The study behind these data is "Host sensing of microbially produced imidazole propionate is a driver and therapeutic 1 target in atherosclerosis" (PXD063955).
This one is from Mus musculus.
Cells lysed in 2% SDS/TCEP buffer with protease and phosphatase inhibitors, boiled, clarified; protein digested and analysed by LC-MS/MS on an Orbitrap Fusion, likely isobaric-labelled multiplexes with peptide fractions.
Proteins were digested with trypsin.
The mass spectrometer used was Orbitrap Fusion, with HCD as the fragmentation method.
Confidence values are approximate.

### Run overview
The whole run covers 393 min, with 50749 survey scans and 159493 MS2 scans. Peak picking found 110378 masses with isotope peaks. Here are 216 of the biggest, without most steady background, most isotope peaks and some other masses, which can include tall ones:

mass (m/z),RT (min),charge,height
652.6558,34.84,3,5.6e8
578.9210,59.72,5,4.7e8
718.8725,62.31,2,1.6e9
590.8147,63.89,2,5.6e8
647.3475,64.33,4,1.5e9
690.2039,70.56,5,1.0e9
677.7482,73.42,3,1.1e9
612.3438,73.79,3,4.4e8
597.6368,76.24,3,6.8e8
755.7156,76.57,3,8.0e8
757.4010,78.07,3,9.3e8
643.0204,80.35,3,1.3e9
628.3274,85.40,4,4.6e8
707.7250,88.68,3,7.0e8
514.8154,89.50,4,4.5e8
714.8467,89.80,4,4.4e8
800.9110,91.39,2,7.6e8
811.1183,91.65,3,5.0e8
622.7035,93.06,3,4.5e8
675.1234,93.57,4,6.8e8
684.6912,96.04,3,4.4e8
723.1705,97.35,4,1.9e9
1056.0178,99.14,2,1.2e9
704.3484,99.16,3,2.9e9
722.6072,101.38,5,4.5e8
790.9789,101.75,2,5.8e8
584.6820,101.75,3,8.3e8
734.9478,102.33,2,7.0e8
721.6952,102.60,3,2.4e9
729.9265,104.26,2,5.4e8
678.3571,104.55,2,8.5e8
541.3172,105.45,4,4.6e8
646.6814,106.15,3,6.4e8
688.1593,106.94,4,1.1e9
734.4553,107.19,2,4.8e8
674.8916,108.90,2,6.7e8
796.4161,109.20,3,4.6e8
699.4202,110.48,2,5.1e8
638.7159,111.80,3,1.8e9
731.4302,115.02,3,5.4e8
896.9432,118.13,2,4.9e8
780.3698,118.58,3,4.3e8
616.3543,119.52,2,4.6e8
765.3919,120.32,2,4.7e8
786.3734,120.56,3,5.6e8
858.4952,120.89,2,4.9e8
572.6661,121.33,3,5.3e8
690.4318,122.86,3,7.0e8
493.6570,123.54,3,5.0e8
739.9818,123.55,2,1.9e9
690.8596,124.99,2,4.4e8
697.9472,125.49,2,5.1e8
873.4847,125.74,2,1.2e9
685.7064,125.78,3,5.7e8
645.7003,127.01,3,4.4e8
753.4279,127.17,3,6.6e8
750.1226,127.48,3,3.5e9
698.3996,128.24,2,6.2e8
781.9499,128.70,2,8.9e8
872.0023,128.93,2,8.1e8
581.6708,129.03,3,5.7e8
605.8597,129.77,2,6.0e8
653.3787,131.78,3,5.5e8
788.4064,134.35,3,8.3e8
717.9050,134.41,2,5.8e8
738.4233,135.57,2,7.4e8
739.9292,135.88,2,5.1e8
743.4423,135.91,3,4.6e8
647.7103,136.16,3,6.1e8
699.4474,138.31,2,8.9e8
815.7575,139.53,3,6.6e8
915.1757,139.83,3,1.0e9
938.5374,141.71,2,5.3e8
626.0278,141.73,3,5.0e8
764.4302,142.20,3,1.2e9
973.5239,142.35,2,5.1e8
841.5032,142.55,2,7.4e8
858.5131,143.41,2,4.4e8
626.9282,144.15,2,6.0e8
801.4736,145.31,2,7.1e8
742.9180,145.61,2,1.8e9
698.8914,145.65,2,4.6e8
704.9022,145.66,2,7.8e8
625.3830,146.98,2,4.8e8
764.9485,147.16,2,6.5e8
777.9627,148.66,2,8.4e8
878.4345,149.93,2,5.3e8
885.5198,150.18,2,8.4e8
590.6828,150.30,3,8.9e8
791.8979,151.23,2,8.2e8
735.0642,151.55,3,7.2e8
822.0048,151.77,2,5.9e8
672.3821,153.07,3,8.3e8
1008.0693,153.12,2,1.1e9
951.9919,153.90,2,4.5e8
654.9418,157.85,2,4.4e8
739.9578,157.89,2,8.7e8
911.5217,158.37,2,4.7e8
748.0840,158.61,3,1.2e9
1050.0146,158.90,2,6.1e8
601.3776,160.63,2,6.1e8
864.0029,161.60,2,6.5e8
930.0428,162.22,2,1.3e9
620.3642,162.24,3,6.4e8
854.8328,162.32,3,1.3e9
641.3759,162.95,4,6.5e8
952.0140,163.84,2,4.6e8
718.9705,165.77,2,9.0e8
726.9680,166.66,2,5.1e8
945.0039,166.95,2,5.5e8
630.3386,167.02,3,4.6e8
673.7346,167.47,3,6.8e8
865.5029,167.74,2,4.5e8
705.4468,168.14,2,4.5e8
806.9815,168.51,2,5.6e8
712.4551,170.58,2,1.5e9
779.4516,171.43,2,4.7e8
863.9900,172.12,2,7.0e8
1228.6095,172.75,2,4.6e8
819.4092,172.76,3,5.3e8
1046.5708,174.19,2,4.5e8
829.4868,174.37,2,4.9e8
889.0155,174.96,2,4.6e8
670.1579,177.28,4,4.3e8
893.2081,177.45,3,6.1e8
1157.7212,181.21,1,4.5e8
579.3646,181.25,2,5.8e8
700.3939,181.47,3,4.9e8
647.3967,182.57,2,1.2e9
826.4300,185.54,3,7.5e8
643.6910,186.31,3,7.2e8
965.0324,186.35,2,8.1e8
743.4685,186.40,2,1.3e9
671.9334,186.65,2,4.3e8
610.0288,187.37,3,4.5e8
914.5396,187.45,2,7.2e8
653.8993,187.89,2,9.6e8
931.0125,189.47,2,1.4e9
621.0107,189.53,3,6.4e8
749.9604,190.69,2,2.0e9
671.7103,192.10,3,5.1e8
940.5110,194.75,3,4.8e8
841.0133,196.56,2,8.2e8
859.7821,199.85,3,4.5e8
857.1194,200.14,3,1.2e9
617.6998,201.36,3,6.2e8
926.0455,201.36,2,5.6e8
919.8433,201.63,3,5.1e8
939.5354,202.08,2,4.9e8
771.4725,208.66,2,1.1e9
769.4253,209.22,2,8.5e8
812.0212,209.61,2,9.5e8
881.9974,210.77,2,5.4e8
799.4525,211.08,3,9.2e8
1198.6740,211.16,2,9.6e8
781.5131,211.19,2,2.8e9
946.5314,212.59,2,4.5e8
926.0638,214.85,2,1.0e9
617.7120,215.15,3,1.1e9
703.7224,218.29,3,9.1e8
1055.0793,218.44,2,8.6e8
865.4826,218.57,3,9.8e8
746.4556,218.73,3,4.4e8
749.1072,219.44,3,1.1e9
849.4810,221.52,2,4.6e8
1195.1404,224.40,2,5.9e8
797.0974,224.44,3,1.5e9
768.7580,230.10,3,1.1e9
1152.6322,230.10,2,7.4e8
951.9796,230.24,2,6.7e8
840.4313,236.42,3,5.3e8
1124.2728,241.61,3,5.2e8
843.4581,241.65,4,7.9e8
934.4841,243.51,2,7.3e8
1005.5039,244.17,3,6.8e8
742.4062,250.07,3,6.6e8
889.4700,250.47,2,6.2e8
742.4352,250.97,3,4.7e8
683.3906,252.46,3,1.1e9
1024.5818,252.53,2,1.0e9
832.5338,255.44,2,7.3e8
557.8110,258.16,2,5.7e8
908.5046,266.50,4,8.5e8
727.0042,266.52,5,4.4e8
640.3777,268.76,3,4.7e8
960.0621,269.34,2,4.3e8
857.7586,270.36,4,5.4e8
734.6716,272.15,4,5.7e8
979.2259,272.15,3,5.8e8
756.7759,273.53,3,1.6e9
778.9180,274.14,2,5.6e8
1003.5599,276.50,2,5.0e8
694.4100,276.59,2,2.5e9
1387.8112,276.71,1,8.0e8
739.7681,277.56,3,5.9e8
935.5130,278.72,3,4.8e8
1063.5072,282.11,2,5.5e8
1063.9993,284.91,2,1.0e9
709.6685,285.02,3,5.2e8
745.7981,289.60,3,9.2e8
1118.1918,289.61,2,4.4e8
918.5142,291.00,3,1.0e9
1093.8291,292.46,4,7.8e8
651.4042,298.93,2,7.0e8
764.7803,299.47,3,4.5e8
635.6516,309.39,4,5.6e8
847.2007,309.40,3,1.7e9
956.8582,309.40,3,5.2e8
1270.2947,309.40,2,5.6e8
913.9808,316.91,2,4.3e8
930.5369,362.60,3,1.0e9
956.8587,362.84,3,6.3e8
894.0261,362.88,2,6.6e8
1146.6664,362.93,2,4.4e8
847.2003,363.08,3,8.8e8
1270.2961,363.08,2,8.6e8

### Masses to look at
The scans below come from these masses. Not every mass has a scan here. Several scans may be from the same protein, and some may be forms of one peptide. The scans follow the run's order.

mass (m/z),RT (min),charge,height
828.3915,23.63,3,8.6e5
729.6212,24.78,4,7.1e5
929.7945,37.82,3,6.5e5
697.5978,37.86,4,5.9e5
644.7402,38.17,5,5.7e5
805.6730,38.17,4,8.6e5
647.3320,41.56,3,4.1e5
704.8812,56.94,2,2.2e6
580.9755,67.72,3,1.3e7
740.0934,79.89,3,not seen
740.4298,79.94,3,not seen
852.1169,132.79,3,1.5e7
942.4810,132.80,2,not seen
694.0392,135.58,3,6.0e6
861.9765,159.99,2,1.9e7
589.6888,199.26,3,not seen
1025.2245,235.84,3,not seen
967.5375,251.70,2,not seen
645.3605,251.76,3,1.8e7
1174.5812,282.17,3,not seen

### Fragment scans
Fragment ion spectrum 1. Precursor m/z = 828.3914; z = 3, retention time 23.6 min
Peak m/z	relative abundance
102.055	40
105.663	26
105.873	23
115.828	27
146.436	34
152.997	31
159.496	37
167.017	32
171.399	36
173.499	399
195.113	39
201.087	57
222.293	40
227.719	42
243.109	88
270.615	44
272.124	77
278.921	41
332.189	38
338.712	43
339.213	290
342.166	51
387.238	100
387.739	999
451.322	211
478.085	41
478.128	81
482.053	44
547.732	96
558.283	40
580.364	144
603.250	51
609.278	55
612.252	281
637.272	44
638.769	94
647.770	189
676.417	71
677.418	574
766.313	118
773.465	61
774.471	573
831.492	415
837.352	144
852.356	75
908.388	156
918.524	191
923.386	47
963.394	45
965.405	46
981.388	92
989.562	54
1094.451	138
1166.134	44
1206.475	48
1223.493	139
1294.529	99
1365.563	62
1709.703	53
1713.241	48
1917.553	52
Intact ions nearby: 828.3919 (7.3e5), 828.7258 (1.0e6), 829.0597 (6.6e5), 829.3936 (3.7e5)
Fragment assignments: immonium E 102.055; int(PP) 195.113; int(EA) 201.087; b2 243.109; int(EAA) 272.124; y3^2 339.213; y4^2 387.739; y1 451.322; b11^2 547.732; y2 580.364; b12-H2O^2 603.250; a6 609.278; b12^2 612.252; b6 637.272; b13-H2O^2 638.769; b13^2 647.770; y3 677.418; b7 766.313; y4 774.471; y5 831.492; b8 837.352; b9 908.388; y6 918.524; b10 965.405; y7 989.562; b11 1094.451; b12-NH3 1206.475; b12 1223.493; b13 1294.529; b14 1365.563; b18 1709.703
Top hit: NQEAGHEAAGEEAAEASGPPEK(tmtpro) 99%
Source protein: Cell growth-regulating nucleolar protein (Lyar, Q08288)

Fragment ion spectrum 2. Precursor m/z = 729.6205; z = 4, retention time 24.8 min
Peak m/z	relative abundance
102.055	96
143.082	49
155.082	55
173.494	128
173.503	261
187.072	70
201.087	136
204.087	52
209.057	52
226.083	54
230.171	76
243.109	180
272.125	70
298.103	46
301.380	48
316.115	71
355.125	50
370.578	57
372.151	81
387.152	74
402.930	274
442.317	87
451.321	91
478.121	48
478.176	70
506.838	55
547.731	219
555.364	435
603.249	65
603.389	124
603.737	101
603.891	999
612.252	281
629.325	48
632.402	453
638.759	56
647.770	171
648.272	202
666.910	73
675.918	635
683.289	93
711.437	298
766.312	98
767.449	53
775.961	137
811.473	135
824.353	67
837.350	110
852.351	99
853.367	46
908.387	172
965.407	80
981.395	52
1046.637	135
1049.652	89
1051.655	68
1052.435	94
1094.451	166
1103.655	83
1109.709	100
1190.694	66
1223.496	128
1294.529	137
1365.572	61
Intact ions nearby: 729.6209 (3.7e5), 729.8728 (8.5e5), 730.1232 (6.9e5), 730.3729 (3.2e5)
Compared with scan 1, the neutral mass is about 432.30 Da heavier. The peaks in common include scan 1's b11, b11^2, b12, b12^2, b13, b13^2, b14 and y1. Moved by the same mass, divided by the ion's charge: that scan's y3^2 to 555.364 (y4^2 here), y4^2 to 603.891 (y5^2 here).
Fragment assignments: immonium E 102.055; int(AA) 143.082; int(GP) 155.082; int(GE) 187.072; int(EA) 201.087; b2-NH3 226.083; b2 243.109; int(EAA) 272.125; int(GEE-H2O) 298.103; int(GEE) 316.115; b3-NH3 355.125; y4^3 370.578; b3 372.151; int(AGEE) 387.152; y5^3 402.930; y2^2 442.317; y1 451.321; y3^2 506.838; b11^2 547.731; y4^2 555.364; b12-H2O^2 603.249; b12-NH3^2 603.737; y5^2 603.891; b12^2 612.252; y6^2 632.402; b13-H2O^2 638.759; b13^2 647.770; b13^2 13C 648.272; y7-H2O^2 666.910; y7^2 675.918; b14^2 683.289; y8^2 711.437; b7 766.312; y9-NH3^2 767.449; y9^2 775.961; y10^2 811.473; b8 837.350; b9 908.387; b10 965.407; b11 1094.451; b12 1223.496; b13 1294.529; b14 1365.572
Top hit: NQEAGHEAAGEEAAEASGPPEK(tmtpro)K(tmtpro) 99%
Source protein: Cell growth-regulating nucleolar protein (Lyar, Q08288)

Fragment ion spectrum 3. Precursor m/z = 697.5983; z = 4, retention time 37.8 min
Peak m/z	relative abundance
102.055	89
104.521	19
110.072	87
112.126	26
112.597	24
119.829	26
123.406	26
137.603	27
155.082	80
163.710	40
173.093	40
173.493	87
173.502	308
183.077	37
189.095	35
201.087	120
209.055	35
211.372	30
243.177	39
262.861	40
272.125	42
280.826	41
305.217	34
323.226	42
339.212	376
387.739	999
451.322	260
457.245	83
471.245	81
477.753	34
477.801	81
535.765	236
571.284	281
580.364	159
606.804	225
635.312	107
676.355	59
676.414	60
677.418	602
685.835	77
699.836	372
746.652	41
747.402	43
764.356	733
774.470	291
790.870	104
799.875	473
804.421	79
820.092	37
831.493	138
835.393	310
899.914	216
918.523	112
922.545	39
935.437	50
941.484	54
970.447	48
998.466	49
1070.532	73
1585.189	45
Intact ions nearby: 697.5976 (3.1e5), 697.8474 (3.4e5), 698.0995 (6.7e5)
Compared with scan 1, the neutral mass is about 304.21 Da heavier. The peaks in common include scan 1's y1, y2, y3, y3^2, y4, y4^2, y5 and y6. Shifted by that mass, divided by the ion's charge: that scan's b6 to 941.484, b7 to 1070.532, b11^2 to 699.836, b12^2 to 764.356, b13^2 to 799.875.
Fragment assignments: immonium E 102.055; immonium H 110.072; int(GP) 155.082; int(EA-CO) 173.093; int(EA-H2O) 183.077; int(EA) 201.087; int(EAA) 272.125; whole tag 305.217; y3^2 339.212; y4^2 387.739; y1 451.322; b6^2 471.245; b7^2 535.765; b8^2 571.284; y2 580.364; b9^2 606.804; b10^2 635.312; b3 676.355; y3 677.418; b11^2 699.836; b4 747.402; b12^2 764.356; y4 774.470; b13-H2O^2 790.870; b13^2 799.875; b5 804.421; y5 831.493; b14^2 835.393; b15^2 899.914; y6 918.523; b16^2 935.437; b6 941.484; b7 1070.532
Top hit: (tmtpro)-NQEAGHEAAGEEAAEASGPPEK(tmtpro) 99%
Source protein: Cell growth-regulating nucleolar protein (Lyar, Q08288)

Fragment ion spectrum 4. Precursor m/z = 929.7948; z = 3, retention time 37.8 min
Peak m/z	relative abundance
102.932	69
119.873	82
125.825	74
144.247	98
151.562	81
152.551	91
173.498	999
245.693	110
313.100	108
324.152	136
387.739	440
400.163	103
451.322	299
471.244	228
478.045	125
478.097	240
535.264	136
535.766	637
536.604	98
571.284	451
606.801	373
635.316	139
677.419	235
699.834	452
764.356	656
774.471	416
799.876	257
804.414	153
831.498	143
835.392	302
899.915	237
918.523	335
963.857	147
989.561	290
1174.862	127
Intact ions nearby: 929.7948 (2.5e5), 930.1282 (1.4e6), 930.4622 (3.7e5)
Same neutral mass as scan 3, in a different charge state and at about the same time. Recurring here: that scan's b14^2, b15^2, y1, y3, y4, y4^2, y5 and y6.
Fragment assignments: y4^2 387.739; y1 451.322; b6^2 471.244; b7^2 535.766; b8^2 571.284; b9^2 606.801; b10^2 635.316; y3 677.419; b11^2 699.834; b12^2 764.356; y4 774.471; b13^2 799.876; b5 804.414; y5 831.498; b14^2 835.392; b15^2 899.915; y6 918.523; y7 989.561
Top hit: (tmtpro)-NQEAGHEAAGEEAAEASGPPEK(tmtpro) 99%
Source protein: Cell growth-regulating nucleolar protein (Lyar, Q08288)

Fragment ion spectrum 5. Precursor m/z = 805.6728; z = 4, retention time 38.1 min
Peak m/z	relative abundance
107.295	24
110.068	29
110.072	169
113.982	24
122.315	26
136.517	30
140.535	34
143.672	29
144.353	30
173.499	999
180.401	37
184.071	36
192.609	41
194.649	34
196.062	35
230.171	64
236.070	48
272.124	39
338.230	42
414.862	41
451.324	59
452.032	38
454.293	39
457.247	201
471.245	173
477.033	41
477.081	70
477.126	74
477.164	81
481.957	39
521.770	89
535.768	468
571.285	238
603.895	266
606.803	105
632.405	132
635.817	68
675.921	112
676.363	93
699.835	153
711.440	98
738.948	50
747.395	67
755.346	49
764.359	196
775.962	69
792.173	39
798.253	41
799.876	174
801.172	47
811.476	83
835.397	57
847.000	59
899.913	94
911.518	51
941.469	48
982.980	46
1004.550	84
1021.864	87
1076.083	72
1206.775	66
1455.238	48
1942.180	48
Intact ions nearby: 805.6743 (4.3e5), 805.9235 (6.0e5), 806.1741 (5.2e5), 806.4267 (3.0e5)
Compared with scan 2, this peptide measures about 304.21 Da heavier. Recurring here: scan 2's y1, y5^2, y6^2, y7^2, y8^2, y9^2 and y10^2. Moved by the same mass, divided by the ion's charge: scan 2's b3 to 676.363, b11^2 to 699.835, b12^2 to 764.359, b13^2 to 799.876, b14^2 to 835.397.
Fragment assignments: immonium H 110.072; int(EAA) 272.124; y3^3 338.230; y1 451.324; b6^2 471.245; b7^2 535.768; b8^2 571.285; y5^2 603.895; b9^2 606.803; y6^2 632.405; y7^2 675.921; b3 676.363; b11^2 699.835; y8^2 711.440; b4 747.395; b12-H2O^2 755.346; b12^2 764.359; y9^2 775.962; b13^2 799.876; parent-H2O^4 801.172; y10^2 811.476; b14^2 835.397; y11^2 847.000; b15^2 899.913; y12^2 911.518; b6 941.469; y14^2 1004.550; y5 1206.775
Top hit: (tmtpro)-NQEAGHEAAGEEAAEASGPPEK(tmtpro)K(tmtpro) 99%
Source protein: Cell growth-regulating nucleolar protein (Lyar, Q08288)

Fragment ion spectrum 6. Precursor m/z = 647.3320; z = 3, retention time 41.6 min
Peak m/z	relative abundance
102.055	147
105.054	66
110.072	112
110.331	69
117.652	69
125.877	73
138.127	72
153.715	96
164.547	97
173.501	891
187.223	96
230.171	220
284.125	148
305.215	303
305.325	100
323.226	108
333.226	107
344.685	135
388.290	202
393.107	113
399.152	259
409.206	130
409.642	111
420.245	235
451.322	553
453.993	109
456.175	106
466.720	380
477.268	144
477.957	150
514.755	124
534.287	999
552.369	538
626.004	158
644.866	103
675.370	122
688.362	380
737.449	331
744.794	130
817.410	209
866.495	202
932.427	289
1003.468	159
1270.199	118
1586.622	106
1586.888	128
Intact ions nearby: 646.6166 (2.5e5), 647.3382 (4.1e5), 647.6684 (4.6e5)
Fragment assignments: immonium E 102.055; int(PGE) 284.125; whole tag 305.215; int(PGED) 399.152; b1 420.245; y1 451.322; b2 477.268; b3 534.287; y2 552.369; b5 688.362; y4 737.449; b6 817.410; y5 866.495; b7 932.427; b8 1003.468
Top hit: (tmtpro)-N(deam)GGPGEDAAEGQTK(tmtpro) 99%
Source protein: Cell growth-regulating nucleolar protein (Lyar, Q08288)

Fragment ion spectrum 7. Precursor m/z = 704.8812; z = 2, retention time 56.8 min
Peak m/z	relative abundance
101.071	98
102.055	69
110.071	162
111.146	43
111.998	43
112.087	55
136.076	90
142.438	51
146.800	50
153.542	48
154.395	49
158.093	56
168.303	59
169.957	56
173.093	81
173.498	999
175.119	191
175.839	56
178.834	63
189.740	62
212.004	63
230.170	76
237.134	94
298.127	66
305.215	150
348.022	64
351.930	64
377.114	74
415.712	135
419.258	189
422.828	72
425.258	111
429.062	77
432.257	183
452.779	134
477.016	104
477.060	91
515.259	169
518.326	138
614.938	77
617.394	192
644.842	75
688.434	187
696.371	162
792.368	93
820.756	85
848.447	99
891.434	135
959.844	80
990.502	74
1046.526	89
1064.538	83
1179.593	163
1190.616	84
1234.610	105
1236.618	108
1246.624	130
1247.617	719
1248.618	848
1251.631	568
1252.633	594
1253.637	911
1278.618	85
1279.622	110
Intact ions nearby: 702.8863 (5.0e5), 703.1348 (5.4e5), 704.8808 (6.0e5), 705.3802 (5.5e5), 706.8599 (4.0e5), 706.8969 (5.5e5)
Fragment assignments: immonium E 102.055; immonium R-NH3 112.087; y1-NH3 158.093; y1 175.119; whole tag 305.215; b1 419.258; y4 432.257; b2 518.326; b3 617.394; b4 688.434; parent-NH3^2 696.371; y7 792.368; y8 891.434; y9 990.502; b7-H2O 1046.526; b7 1064.538
Top hit: (tmtpro)-NVVAC(cam)ESIGR 99%
Source protein: Large ribosomal subunit protein uL18m (Mrpl18, Q9CQL5)

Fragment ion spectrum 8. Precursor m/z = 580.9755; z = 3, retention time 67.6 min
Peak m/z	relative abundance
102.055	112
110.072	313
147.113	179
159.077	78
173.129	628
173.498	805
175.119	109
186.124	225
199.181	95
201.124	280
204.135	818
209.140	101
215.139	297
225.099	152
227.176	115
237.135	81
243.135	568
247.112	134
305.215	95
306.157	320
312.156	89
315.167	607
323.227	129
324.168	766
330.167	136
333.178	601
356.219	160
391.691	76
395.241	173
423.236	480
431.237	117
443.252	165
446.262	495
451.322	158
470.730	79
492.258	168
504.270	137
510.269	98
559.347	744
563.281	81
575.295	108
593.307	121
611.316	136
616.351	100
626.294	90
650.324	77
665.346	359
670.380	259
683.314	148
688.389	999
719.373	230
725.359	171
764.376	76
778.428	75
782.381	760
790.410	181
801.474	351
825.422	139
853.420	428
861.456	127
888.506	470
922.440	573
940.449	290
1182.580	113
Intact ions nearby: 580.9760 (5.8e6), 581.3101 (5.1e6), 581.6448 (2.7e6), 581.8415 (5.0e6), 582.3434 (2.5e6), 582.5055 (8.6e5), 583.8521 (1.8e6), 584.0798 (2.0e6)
Fragment assignments: immonium E 102.055; y1 175.119; whole tag 305.215; y5 563.281; b4 665.346; y7 719.373; b5 778.428; y8 790.410
Top hit: (tmtpro)-STGDITAAGVTEASR as its M+1 isotope 90%
Source protein: Tight junction protein 2 (Tjp2, Q9Z0U1)

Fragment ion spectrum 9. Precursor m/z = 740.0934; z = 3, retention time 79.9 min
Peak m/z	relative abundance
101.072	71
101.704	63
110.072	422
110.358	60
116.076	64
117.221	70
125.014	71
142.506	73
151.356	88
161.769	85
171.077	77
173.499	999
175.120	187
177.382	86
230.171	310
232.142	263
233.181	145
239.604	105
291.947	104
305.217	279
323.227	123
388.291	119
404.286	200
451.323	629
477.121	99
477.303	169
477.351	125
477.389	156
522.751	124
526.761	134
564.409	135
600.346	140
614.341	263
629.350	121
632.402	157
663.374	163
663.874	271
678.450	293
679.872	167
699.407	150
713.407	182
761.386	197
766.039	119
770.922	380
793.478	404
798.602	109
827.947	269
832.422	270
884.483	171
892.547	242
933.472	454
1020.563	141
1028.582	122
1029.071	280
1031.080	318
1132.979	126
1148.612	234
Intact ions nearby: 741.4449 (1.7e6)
Fragment assignments: whole tag 305.217; y1 451.323; b3^2 477.303; y2 564.409; b5^2 614.341; b6^2 663.874; y3 678.450; b7^2 713.407; b8^2 770.922; y4 793.478; b9^2 827.947; b10^2 884.483; y5 892.547
Top hit: (tmtpro)-SK(tmtpro)ENC(cam)VVDNIK(tmtpro) 99%
Source protein: DNA-directed RNA polymerase I subunit RPA2 (Polr1b, P70700)

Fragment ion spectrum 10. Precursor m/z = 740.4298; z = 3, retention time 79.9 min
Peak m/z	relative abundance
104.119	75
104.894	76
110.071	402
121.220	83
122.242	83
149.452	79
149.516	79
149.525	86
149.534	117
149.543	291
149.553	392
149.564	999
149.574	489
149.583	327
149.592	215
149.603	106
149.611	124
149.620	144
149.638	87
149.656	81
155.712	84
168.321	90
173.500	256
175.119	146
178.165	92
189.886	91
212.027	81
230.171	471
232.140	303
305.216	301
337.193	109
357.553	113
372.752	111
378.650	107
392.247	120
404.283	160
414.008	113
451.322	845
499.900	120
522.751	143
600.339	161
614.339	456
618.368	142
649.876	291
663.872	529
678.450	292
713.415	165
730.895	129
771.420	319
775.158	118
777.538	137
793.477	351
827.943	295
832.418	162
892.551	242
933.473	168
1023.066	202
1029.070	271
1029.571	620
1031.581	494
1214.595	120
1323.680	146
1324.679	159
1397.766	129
Fragment assignments: whole tag 305.216; b1 392.247; y1 451.322; b5^2 614.339; b6^2 663.872; y3 678.450; y4 793.477; b9^2 827.943; y5 892.551
Top hit: (tmtpro)-SK(tmtpro)ENC(cam)VVDNIK(tmtpro) as its M+1 isotope 99%
Source protein: DNA-directed RNA polymerase I subunit RPA2 (Polr1b, P70700)

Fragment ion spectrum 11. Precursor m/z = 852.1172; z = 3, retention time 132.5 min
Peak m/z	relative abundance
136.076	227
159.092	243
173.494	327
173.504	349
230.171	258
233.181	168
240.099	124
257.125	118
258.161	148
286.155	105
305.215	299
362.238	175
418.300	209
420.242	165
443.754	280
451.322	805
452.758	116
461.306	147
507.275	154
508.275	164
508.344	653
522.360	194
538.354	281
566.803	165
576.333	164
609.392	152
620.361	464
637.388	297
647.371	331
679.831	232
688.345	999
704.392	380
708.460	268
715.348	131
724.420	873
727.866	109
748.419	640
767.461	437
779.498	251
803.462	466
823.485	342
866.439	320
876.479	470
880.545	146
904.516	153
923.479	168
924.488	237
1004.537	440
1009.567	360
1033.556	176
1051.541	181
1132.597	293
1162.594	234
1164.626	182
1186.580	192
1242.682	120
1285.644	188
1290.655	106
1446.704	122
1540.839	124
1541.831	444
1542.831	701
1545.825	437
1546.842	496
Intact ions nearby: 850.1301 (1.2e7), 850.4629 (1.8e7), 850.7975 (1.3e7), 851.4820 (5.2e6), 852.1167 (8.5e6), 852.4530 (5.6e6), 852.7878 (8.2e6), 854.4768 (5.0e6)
Fragment assignments: immonium W 159.092; whole tag 305.215; b1 420.242; y1 451.322; b2 507.275; y2 508.344; b3 620.361; y3 637.388; y4 724.420; b4 748.419; y5 823.485; b5 876.479; b6 1004.537; y6 1009.567; b7 1132.597
Top hit: (tmtpro)-DSIQQQQNEAVWVSEGK(tmtpro) 99%
Source protein: Tight junction protein 2 (Tjp2, Q9Z0U1)

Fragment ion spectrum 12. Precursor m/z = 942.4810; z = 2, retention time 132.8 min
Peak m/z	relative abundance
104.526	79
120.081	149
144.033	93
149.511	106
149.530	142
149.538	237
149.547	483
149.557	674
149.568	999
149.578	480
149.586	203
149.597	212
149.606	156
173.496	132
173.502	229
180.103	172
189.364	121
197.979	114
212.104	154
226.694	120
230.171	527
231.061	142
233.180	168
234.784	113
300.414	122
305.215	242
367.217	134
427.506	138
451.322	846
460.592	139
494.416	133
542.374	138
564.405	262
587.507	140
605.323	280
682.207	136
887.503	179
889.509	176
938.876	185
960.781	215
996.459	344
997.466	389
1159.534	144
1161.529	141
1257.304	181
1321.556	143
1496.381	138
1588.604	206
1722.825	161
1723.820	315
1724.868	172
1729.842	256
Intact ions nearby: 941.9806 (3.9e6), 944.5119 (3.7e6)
Fragment assignments: nothing assigned
Top hit: no peptide assigned

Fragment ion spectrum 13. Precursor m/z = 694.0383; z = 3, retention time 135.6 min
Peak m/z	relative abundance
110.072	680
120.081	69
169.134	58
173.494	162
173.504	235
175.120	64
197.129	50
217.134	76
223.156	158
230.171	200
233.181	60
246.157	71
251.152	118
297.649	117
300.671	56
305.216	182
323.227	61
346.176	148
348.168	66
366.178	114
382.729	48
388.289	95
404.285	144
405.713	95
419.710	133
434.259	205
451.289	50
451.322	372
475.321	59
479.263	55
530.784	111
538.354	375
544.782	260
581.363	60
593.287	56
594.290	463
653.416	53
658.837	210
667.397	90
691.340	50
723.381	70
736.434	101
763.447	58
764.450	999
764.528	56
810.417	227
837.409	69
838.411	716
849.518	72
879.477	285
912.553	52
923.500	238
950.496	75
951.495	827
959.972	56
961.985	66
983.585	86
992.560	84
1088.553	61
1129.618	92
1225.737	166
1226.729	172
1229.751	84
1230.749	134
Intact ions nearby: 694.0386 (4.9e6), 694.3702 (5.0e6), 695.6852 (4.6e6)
Fragment assignments: immonium H 110.072; immonium F 120.081; int(LH-CO) 223.156; int(LH) 251.152; whole tag 305.216; int(HID) 366.178; y4^2 382.729; b1 434.259; y1 451.322; int(LHID) 479.263; y2 538.354; b6^2 544.782; b2 594.290; b8^2 658.837; y3 667.397; b3 691.340; int(PFLHID) 723.381; y4 764.450; a4 810.417; b4 838.411; y5 879.477; a5 923.500; b5 951.495; y6 992.560; b6 1088.553; y7 1129.618
Top hit: (tmtpro)-EC(cam)PFLHIDPESK(tmtpro) 99%
Source protein: Isoform 2 of Cleavage and polyadenylation specificity factor subunit 4 (Cpsf4, Q8BQZ5-2) (or a close relative)
Probable second peptide in the scan: (tmtpro)-VAFNISK(tmtpro) (2+), giving b2 475.321; b4 736.434; b5 849.518; y5 912.553; y6 983.585

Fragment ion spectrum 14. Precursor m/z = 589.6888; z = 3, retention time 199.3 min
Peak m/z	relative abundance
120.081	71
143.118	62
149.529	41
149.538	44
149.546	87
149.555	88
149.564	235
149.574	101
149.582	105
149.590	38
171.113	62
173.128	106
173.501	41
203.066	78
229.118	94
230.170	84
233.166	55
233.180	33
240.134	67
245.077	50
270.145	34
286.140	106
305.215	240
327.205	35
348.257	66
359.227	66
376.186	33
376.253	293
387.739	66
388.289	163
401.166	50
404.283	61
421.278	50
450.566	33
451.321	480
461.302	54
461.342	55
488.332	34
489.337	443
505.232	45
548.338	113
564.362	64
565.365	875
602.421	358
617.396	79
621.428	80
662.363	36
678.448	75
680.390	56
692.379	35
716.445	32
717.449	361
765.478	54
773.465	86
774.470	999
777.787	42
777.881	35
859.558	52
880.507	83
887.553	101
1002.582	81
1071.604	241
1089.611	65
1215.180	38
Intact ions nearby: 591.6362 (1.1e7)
Fragment assignments: nothing assigned
Top hit: no confident match

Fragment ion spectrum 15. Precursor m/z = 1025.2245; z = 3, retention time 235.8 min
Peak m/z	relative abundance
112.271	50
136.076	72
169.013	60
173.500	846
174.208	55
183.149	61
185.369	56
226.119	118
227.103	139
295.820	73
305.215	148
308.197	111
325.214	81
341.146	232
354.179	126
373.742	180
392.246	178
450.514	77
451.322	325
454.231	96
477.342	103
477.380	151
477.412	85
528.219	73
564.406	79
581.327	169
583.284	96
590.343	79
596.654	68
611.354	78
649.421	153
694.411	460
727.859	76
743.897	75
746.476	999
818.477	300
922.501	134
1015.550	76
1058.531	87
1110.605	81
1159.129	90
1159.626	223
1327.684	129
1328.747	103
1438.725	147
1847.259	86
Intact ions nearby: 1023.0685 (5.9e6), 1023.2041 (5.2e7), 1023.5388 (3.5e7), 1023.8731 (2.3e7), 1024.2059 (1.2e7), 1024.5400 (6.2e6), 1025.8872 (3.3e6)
Fragment assignments: int(QP) 226.119; whole tag 305.215; int(PPL) 308.197; y3^2 325.214; int(PQQ) 354.179; y4^2 373.742; y1 451.322; b2 581.327; int(PQQTQ) 583.284; y3 649.421; b3 694.411; y4 746.476; y12^2 818.477; b5 922.501; y9 1328.747; b10 1438.725
Top hit: (tmtpro)-FELPMGTTEQPPLPQQTQPPTK(tmtpro) 90%
Source protein: Isoform 2 of Cleavage and polyadenylation specificity factor subunit 4 (Cpsf4, Q8BQZ5-2) (or a close relative)

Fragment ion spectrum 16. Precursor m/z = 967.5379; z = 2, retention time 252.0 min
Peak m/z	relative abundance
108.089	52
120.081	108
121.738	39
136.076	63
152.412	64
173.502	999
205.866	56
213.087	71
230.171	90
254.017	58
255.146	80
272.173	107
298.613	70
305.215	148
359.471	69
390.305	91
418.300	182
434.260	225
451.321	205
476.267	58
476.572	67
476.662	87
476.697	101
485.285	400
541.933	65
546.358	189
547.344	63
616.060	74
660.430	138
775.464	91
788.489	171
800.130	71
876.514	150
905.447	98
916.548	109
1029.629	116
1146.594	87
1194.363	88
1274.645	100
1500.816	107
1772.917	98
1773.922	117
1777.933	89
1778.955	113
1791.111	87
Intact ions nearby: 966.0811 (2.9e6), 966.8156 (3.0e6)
Fragment assignments: immonium F 120.081; y2-NH3 255.146; y2 272.173; whole tag 305.215; b1 434.260; y4 485.285; b2 547.344; b3 660.430; b4 788.489; y8 905.447; b5 916.548; b6 1029.629; y10 1146.594; y11 1274.645; y13 1500.816
Top hit: (tmtpro)-ELLQQISAFDNVPR 99%
Source protein: Cell growth-regulating nucleolar protein (Lyar, Q08288)

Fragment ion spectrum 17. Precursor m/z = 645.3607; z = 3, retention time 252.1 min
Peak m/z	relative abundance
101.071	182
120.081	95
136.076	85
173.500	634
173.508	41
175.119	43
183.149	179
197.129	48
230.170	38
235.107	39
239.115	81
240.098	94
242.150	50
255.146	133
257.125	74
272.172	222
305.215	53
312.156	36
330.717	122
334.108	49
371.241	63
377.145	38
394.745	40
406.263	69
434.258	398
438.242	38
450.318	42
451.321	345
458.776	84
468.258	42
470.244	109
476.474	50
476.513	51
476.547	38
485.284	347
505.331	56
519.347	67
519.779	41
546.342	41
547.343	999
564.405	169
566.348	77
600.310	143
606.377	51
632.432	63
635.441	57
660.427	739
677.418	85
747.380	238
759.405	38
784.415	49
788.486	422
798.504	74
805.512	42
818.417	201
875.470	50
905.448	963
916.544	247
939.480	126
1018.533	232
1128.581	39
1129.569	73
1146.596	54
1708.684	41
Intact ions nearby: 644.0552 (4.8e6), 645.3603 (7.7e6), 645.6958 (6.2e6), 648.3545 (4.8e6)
Same neutral mass as scan 16, at another charge and at about the same time. Recurring here: scan 16's b2, b3, b4, b5, y2, y4, y8 and y10.
Fragment assignments: immonium Q 101.071; immonium F 120.081; y1 175.119; int(VP) 197.129; int(LQ) 242.150; y2-NH3 255.146; int(QQ) 257.125; y2 272.172; whole tag 305.215; y3 371.241; int(FDN) 377.145; a1 406.263; b1 434.258; y4-NH3 468.258; y4 485.284; a2 519.347; b2 547.343; y5 600.310; a3 632.432; b3 660.427; y6 747.380; b4 788.486; y7 818.417; y8 905.448; b5 916.544; y9 1018.533; y10-H2O 1128.581; y10-NH3 1129.569; y10 1146.596
Top hit: (tmtpro)-ELLQQISAFDNVPR 99%
Source protein: Cell growth-regulating nucleolar protein (Lyar, Q08288)

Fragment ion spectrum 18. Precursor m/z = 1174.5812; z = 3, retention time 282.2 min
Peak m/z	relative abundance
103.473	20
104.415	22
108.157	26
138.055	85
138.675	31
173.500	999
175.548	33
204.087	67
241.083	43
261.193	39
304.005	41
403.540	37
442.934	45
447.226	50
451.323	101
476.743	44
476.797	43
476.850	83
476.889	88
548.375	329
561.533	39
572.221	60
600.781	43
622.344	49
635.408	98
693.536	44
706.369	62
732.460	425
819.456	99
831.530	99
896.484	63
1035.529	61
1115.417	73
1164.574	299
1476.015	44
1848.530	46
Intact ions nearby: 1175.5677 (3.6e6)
Fragment assignments: y1 451.323; y2 548.375; y3 635.408; b4 706.369; y4 732.460; b5 819.456; y5 831.530; b7 1035.529; b8 1164.574
Top hit: (tmtpro)-ADQSISEEPGWEEEEEELEGIVPSPK(tmtpro) 90%
Source protein: BSD domain-containing protein 1 (Bsdc1, Q80Y55)

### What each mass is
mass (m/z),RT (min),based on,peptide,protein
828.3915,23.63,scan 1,NQEAGHEAAGEEAAEASGPPEK(tmtpro),Lyar
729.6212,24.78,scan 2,NQEAGHEAAGEEAAEASGPPEK(tmtpro)K(tmtpro),Lyar
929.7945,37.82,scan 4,(tmtpro)-NQEAGHEAAGEEAAEASGPPEK(tmtpro),Lyar
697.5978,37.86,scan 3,(tmtpro)-NQEAGHEAAGEEAAEASGPPEK(tmtpro),Lyar
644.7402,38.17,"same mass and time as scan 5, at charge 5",(tmtpro)-NQEAGHEAAGEEAAEASGPPEK(tmtpro)K(tmtpro),Lyar
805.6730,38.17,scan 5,(tmtpro)-NQEAGHEAAGEEAAEASGPPEK(tmtpro)K(tmtpro),Lyar
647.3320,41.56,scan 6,(tmtpro)-N(deam)GGPGEDAAEGQTK(tmtpro),Lyar
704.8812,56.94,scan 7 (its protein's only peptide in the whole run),(tmtpro)-NVVAC(cam)ESIGR,Mrpl18 (rests on one peptide)
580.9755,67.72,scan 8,(tmtpro)-STGDITAAGVTEASR as its M+1 isotope,Tjp2
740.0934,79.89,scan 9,(tmtpro)-SK(tmtpro)ENC(cam)VVDNIK(tmtpro),Polr1b
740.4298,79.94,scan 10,(tmtpro)-SK(tmtpro)ENC(cam)VVDNIK(tmtpro) as its M+1 isotope,Polr1b
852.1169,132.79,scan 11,(tmtpro)-DSIQQQQNEAVWVSEGK(tmtpro),Tjp2
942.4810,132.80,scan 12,unassigned,-
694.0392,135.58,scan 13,(tmtpro)-EC(cam)PFLHIDPESK(tmtpro),Cpsf4 (or a close relative)
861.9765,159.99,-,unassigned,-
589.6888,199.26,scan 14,unassigned,-
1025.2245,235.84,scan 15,(tmtpro)-FELPMGTTEQPPLPQQTQPPTK(tmtpro),Cpsf4 (or a close relative)
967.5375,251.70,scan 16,(tmtpro)-ELLQQISAFDNVPR,Lyar
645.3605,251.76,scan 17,(tmtpro)-ELLQQISAFDNVPR,Lyar
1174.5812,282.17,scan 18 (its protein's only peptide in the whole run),(tmtpro)-ADQSISEEPGWEEEEEELEGIVPSPK(tmtpro),Bsdc1 (rests on one peptide)

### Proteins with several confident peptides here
- Scans 1, 2, 3, 4, 5, 6, 16 and 17: 4 peptides of Cell growth-regulating nucleolar protein (Lyar, Q08288). These scans cover residues 96-109, 223-245 and 260-273 of its 388 residues.
- Scans 8 and 11: 2 peptides of Tight junction protein 2 (Tjp2, Q9Z0U1). These scans cover residues 441-455 and 855-871 of its 1167 residues.
- Scans 13 and 15: 2 peptides of Isoform 2 of Cleavage and polyadenylation specificity factor subunit 4 (Cpsf4, Q8BQZ5-2). These scans cover residues 109-120 and 169-190 of its 221 residues. Each could also come from a close relative.